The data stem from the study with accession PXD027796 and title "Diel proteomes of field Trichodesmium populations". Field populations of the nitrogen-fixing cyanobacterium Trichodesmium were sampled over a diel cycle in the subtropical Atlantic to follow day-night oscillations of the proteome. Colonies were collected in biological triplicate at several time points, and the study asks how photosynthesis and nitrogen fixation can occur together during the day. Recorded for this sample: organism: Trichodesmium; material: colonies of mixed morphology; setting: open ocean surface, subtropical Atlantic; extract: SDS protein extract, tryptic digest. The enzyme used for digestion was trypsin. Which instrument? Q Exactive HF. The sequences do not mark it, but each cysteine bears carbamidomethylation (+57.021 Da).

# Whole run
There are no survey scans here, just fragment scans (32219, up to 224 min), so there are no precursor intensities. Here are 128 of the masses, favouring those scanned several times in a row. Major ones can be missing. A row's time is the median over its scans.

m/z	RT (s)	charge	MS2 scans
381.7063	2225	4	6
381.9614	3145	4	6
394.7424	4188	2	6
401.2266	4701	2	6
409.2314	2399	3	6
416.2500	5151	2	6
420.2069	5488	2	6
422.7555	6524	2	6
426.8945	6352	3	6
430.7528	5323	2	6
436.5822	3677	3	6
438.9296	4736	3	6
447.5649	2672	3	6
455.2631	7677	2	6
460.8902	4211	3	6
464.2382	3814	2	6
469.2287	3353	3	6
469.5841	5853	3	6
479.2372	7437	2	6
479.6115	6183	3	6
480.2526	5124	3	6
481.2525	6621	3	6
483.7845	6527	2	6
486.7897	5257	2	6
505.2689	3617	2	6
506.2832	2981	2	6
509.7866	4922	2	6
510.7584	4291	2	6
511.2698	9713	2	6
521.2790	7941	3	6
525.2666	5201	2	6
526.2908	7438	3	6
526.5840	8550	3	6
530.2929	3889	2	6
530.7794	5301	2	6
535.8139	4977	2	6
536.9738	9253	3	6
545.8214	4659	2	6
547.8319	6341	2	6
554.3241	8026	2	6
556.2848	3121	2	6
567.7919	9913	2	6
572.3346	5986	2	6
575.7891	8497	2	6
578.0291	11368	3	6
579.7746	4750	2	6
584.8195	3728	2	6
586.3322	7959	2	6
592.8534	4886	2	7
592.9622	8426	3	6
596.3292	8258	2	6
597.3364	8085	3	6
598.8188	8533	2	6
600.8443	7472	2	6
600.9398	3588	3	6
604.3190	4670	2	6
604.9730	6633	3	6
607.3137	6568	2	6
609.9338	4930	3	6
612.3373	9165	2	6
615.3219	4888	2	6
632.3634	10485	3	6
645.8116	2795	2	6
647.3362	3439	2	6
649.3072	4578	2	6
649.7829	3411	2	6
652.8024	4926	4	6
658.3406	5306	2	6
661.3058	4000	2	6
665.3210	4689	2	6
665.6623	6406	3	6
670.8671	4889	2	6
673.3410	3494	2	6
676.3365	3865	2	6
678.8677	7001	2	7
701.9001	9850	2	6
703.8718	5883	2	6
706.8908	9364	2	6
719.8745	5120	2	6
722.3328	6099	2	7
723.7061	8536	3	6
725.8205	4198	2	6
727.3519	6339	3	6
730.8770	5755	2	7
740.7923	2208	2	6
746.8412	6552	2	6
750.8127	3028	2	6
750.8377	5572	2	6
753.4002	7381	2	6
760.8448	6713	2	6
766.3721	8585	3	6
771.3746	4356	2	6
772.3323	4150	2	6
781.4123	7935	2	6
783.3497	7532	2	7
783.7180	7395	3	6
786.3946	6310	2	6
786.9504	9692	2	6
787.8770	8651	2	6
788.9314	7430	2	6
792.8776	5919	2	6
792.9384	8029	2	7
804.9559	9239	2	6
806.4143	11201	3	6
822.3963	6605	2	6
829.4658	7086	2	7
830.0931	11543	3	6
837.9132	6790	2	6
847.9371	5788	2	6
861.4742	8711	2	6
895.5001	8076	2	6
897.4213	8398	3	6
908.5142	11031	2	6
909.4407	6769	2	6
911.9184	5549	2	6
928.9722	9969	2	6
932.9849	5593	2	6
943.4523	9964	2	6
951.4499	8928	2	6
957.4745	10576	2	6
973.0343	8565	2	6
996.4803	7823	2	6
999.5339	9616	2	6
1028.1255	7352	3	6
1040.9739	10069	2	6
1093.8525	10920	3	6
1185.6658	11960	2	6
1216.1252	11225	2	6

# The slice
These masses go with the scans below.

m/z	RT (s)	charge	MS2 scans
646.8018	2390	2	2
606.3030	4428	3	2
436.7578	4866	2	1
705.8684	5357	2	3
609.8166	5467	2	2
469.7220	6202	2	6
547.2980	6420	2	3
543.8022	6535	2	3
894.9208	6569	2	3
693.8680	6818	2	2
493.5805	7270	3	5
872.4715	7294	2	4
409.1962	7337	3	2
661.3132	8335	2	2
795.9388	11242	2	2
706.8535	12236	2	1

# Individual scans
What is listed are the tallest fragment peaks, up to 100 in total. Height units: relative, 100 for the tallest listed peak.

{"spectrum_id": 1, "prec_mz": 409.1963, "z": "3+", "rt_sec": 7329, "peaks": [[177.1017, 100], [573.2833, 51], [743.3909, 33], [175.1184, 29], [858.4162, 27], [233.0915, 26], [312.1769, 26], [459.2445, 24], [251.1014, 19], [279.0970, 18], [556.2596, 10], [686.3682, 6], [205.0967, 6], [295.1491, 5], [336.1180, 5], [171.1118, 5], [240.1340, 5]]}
Peak labels: 175.1184 -> y1, 312.1769 -> y2, 459.2445 -> y3, 573.2833 -> y4, 686.3682 -> y5, 743.3909 -> y6, 858.4162 -> y7, 205.0967 -> b2, 295.1491 -> y2-NH3, 556.2596 -> y4-NH3, 177.1017 -> a2, 171.1118 -> internal GL, 251.1014 -> internal YD-CO, 279.0970 -> internal YD, 336.1180 -> internal YDG
Leading candidate: GFYDGLNFHR, probability 99%

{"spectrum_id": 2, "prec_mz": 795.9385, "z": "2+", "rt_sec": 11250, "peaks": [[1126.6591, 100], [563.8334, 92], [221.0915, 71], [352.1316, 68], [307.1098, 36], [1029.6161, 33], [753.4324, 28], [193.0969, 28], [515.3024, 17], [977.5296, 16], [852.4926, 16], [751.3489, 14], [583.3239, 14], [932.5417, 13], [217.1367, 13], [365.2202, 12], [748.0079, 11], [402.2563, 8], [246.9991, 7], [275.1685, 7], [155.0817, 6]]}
Peak labels: 275.1685 -> y3, 932.5417 -> y10, 1029.6161 -> y11, 515.3024 -> y11++, 1126.6591 -> y12, 563.8334 -> y12++, 221.0915 -> b2, 352.1316 -> b3, 193.0969 -> a2, 155.0817 -> internal PG, 365.2202 -> internal IPPG, 583.3239 -> internal PPGLAF
Leading candidate: GYMIPPGLAFVAVGAK, probability 90%

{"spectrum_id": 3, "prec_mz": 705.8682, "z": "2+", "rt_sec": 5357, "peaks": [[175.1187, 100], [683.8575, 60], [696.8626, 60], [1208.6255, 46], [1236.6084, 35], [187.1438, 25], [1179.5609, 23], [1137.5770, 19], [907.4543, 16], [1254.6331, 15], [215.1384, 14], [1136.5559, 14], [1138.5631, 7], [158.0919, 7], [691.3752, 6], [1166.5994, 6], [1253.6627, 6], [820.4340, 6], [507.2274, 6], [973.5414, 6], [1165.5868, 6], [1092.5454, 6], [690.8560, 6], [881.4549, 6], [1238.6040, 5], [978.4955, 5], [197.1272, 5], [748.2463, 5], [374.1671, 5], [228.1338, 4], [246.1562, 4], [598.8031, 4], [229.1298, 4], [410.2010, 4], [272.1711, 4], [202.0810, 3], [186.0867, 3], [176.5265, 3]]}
Peak labels: none
Leading candidate: none found

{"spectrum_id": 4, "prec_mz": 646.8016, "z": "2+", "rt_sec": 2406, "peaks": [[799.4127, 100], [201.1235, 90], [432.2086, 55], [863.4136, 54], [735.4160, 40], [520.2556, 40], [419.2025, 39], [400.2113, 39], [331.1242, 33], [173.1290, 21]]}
Peak labels: 419.2025 -> y3, 520.2556 -> y4, 863.4136 -> y7, 432.2086 -> y7++, 201.1235 -> b2, 799.4127 -> y7-CH4SO, 400.2113 -> y7-CH4SO++, 173.1290 -> a2, 331.1242 -> internal TND
Leading candidate: VTNDPM[+15.9949]VTPM[+15.9949]R, probability 90%

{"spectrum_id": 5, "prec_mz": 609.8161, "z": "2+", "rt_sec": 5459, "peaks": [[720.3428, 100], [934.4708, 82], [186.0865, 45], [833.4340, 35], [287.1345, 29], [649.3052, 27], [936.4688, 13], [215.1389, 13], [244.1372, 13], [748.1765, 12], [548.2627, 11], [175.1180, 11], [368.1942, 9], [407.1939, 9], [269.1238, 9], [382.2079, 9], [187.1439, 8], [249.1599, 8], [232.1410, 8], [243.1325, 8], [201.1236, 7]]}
Peak labels: 175.1180 -> y1, 232.1410 -> y2, 548.2627 -> y5, 649.3052 -> y6, 720.3428 -> y7, 833.4340 -> y8, 934.4708 -> y9, 186.0865 -> b3, 368.1942 -> b5-H2O, 187.1439 -> internal TI-CO, 201.1236 -> internal VT, 215.1389 -> internal TI, 269.1238 -> internal ATN-H2O, 287.1345 -> internal ATN
Leading candidate: GGAVTIATNMAGR, probability 99%

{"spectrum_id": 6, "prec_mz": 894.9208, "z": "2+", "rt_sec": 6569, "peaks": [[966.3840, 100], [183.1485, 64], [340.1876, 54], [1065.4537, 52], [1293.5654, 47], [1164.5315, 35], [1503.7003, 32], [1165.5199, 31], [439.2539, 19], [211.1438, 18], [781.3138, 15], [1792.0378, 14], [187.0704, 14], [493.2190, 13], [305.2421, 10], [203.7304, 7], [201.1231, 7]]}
Peak labels: 493.2190 -> y4, 781.3138 -> y6, 966.3840 -> y8, 1065.4537 -> y9, 1164.5315 -> y10, 1293.5654 -> y11, 1503.7003 -> y13, 187.0704 -> b2, 183.1485 -> internal PI-CO, 211.1438 -> internal PI, 340.1876 -> internal PIE, 439.2539 -> internal EVPI
Leading candidate: GEVPIEVVANQCGTCR, probability 99%

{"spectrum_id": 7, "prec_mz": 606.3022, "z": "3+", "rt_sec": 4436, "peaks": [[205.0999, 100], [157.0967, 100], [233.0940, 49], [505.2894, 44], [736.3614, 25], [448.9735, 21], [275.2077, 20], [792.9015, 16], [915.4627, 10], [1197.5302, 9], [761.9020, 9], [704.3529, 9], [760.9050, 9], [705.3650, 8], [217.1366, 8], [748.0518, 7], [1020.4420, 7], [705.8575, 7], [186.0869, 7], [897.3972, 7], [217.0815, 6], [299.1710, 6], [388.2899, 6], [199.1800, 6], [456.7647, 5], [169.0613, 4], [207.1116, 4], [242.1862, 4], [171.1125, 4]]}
Peak labels: 275.2077 -> y2, 388.2899 -> y3, 915.4627 -> y7, 736.3614 -> y12++, 792.9015 -> y13++, 233.0940 -> b2, 760.9050 -> y13-CH4SO++, 205.0999 -> a2, 171.1125 -> internal IG, 186.0869 -> internal GQ, 242.1862 -> internal IK, 299.1710 -> internal IGQ
Leading candidate: TMIGQEELHNM[+15.9949]EIKK, probability 30% or TMIGQEELH[+15.9949]NMEIKK, probability 10%
Localization is not certain.

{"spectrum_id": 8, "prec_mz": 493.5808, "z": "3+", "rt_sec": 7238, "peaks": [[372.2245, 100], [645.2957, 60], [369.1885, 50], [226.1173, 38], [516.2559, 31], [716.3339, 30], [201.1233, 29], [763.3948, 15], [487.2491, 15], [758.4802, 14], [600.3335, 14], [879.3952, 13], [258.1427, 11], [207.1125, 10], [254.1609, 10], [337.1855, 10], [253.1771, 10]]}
Peak labels: none
Leading candidate: no confident match

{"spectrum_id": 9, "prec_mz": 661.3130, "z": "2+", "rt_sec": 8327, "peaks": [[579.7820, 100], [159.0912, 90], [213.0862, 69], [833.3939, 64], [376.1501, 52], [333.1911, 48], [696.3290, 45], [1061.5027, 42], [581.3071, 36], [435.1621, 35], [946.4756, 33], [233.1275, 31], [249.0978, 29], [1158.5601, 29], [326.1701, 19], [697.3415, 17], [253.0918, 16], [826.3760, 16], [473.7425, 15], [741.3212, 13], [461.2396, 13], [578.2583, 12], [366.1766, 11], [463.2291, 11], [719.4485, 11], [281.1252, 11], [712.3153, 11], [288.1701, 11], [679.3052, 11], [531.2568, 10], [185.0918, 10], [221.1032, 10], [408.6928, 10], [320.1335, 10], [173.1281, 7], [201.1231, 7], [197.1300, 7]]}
Peak labels: 333.1911 -> y2, 581.3071 -> y4, 696.3290 -> y5, 833.3939 -> y6, 946.4756 -> y7, 473.7425 -> y7++, 1061.5027 -> y8, 531.2568 -> y8++, 1158.5601 -> y9, 579.7820 -> y9++, 376.1501 -> b3, 741.3212 -> b6, 463.2291 -> y3-NH3, 679.3052 -> y5-NH3, 408.6928 -> y6-NH3++, 233.1275 -> a2, 185.0918 -> internal PD-CO, 213.0862 -> internal PD, 253.0918 -> internal HD, 326.1701 -> internal PDL, 366.1766 -> internal DLH, 578.2583 -> internal PDLHD, 159.0912 -> imm. W
Leading candidate: YPDLHDTFWK, probability 99%

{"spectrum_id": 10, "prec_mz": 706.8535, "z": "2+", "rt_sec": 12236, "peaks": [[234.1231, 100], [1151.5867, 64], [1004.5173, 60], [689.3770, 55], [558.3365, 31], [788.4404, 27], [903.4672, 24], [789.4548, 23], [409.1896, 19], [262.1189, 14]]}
Peak labels: 558.3365 -> y5, 689.3770 -> y6, 788.4404 -> y7, 903.4672 -> y8, 1004.5173 -> y9, 1151.5867 -> y10, 262.1189 -> b2, 409.1896 -> b3, 234.1231 -> a2
Leading candidate: NFFTDVMAQALR, probability 99%

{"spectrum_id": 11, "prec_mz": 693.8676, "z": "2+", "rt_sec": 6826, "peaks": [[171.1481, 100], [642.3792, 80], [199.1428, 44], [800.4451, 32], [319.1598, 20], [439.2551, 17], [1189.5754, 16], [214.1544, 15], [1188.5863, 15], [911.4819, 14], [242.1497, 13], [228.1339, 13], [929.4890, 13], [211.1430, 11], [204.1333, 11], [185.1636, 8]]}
Peak labels: 204.1333 -> y2, 319.1598 -> y3, 642.3792 -> y6, 800.4451 -> y8, 929.4890 -> y9, 1188.5863 -> y12, 199.1428 -> b2, 911.4819 -> y9-H2O, 171.1481 -> a2, 211.1430 -> internal PL, 228.1339 -> internal VAG, 439.2551 -> internal PLID
Leading candidate: VVAGMEGTPLIDGK, probability 90%

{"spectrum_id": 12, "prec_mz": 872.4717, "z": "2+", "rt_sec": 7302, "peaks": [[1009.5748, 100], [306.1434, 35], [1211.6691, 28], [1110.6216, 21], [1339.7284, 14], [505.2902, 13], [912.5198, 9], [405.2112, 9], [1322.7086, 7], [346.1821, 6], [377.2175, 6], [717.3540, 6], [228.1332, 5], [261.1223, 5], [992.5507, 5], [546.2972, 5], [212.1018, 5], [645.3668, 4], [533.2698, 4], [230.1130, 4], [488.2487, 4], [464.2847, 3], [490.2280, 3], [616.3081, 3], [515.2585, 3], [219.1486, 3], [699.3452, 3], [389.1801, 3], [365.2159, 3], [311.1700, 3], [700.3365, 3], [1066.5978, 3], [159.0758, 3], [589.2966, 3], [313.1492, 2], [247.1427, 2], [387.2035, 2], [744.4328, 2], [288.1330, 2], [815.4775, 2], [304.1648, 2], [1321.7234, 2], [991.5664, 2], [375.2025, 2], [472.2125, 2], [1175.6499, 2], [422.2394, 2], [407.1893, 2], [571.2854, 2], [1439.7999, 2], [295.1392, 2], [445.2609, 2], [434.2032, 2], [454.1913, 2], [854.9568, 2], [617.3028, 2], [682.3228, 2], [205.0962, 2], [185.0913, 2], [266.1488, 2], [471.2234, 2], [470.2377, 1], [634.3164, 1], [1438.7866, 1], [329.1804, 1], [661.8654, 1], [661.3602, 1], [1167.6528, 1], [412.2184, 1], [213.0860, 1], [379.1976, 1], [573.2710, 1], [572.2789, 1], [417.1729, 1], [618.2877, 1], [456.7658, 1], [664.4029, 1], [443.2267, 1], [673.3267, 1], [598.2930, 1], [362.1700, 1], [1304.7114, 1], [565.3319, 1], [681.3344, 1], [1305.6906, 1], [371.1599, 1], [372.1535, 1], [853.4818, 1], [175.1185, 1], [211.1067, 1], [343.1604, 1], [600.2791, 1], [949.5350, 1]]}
Peak labels: 175.1185 -> y1, 346.1821 -> y4, 546.2972 -> y6, 645.3668 -> y7, 744.4328 -> y8, 815.4775 -> y9, 912.5198 -> y10, 456.7658 -> y10++, 1009.5748 -> y11, 505.2902 -> y11++, 1110.6216 -> y12, 1211.6691 -> y13, 1339.7284 -> y14, 1438.7866 -> y15, 159.0758 -> b2, 306.1434 -> b3, 405.2112 -> b4, 533.2698 -> b5, 634.3164 -> b6, 991.5664 -> y11-H2O, 992.5507 -> y11-NH3, 1321.7234 -> y14-H2O, 1322.7086 -> y14-NH3, 661.3602 -> y14-H2O++, 288.1330 -> b3-H2O, 387.2035 -> b4-H2O, 515.2585 -> b5-H2O, 616.3081 -> b6-H2O, 717.3540 -> b7-H2O, 377.2175 -> a4, 205.0962 -> internal GF, 212.1018 -> internal QT-H2O, 219.1486 -> internal FV-CO, 228.1332 -> internal VQ, 230.1130 -> internal QT, 247.1427 -> internal FV, 266.1488 -> internal PPA, 304.1648 -> internal GFV, 311.1700 -> internal VQT-H2O, 329.1804 -> internal VQT, 365.2159 -> internal PPAV, 375.2025 -> internal FVQ, 464.2847 -> internal PPAVV, 565.3319 -> internal PPAVVT, 661.8654 -> y14-H2O++ iso1, 1439.7999 -> y15 iso1
Leading candidate: TGFVQTTPPAVVTVGGGR, probability 99%

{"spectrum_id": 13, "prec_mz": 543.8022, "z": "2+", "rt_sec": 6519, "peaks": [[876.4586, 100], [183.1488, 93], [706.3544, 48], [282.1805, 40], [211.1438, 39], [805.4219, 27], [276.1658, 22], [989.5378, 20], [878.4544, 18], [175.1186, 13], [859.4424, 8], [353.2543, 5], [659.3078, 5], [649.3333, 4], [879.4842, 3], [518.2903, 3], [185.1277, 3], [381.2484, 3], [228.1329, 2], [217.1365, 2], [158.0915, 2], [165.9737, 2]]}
Peak labels: 175.1186 -> y1, 276.1658 -> y2, 518.2903 -> y4, 649.3333 -> y5, 706.3544 -> y6, 805.4219 -> y7, 876.4586 -> y8, 989.5378 -> y9, 211.1438 -> b2, 282.1805 -> b3, 381.2484 -> b4, 158.0915 -> y1-NH3, 183.1488 -> a2, 353.2543 -> a4, 185.1277 -> internal IA, 228.1329 -> internal AVG
Leading candidate: PIAVGMIETR, probability 99%

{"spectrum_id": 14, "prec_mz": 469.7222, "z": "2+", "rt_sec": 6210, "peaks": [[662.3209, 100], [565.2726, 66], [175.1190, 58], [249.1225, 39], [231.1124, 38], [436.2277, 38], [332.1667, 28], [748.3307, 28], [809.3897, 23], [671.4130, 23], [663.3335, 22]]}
Peak labels: none
Leading candidate: no peptide assigned

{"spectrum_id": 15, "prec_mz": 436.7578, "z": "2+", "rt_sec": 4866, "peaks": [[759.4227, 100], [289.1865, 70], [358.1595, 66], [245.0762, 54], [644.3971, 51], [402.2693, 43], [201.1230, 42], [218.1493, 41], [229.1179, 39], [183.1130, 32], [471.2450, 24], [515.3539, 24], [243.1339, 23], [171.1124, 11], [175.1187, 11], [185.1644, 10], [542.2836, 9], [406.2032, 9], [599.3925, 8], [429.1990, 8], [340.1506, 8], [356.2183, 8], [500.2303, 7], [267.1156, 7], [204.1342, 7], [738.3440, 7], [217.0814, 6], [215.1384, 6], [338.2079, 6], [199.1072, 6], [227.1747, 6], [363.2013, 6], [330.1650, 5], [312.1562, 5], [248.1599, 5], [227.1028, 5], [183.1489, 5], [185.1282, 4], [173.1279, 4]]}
Peak labels: 218.1493 -> y2, 289.1865 -> y3, 402.2693 -> y4, 515.3539 -> y5, 644.3971 -> y6, 759.4227 -> y7, 229.1179 -> b2, 358.1595 -> b3, 471.2450 -> b4, 340.1506 -> b3-H2O, 201.1230 -> a2, 330.1650 -> a3, 185.1282 -> internal LA, 215.1384 -> internal EL-CO, 217.0814 -> internal DE-CO, 227.1747 -> internal LL, 243.1339 -> internal EL, 245.0762 -> internal DE, 338.2079 -> internal ELL-H2O, 356.2183 -> internal ELL
Leading candidate: IDELLAAK, probability 98%

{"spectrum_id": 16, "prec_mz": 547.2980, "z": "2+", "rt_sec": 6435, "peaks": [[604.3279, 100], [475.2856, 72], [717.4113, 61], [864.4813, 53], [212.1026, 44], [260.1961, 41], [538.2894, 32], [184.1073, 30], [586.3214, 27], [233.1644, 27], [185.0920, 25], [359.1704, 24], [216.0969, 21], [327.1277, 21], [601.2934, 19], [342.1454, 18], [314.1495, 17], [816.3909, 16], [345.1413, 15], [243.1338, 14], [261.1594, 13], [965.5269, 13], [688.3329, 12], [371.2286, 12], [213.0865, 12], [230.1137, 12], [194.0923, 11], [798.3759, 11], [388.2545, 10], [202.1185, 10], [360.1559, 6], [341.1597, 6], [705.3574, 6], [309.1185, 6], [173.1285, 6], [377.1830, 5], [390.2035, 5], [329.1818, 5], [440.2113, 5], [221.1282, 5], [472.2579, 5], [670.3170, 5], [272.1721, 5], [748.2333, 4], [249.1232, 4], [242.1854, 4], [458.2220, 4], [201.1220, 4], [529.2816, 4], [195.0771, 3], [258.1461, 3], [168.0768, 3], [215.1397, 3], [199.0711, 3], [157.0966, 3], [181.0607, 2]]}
Peak labels: 260.1961 -> y2, 388.2545 -> y3, 475.2856 -> y4, 604.3279 -> y5, 717.4113 -> y6, 864.4813 -> y7, 965.5269 -> y8, 230.1137 -> b2, 377.1830 -> b3, 242.1854 -> y2-H2O, 371.2286 -> y3-NH3, 586.3214 -> y5-H2O, 212.1026 -> b2-H2O, 213.0865 -> b2-NH3, 359.1704 -> b3-H2O, 360.1559 -> b3-NH3, 472.2579 -> b4-H2O, 601.2934 -> b5-H2O, 688.3329 -> b6-H2O, 816.3909 -> b7-H2O, 202.1185 -> a2, 538.2894 -> prec-H2O++, 215.1397 -> internal LE-CO, 216.0969 -> internal SQ, 221.1282 -> internal TF-CO, 233.1644 -> internal FL-CO, 243.1338 -> internal LE, 249.1232 -> internal TF, 261.1594 -> internal FL, 327.1277 -> internal ESQ-H2O, 329.1818 -> internal SQL, 345.1413 -> internal ESQ, 390.2035 -> internal FLE, 458.2220 -> internal LESQ
Leading candidate: QTFLESQLK, probability 99%

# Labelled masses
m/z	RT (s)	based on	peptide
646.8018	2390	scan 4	VTNDPM[+15.9949]VTPM[+15.9949]R
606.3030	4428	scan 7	TMIGQEELHNM[+15.9949]EIKK (only a guess)
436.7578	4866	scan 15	IDELLAAK
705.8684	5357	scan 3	unlabelled
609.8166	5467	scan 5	GGAVTIATNMAGR
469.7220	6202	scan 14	unlabelled
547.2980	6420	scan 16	QTFLESQLK
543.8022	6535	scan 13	PIAVGMIETR
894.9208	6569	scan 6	GEVPIEVVANQCGTCR
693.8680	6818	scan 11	VVAGMEGTPLIDGK
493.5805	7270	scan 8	unlabelled
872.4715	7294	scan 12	TGFVQTTPPAVVTVGGGR
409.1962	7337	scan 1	GFYDGLNFHR
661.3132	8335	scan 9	YPDLHDTFWK
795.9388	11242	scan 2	GYMIPPGLAFVAVGAK
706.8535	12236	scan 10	NFFTDVMAQALR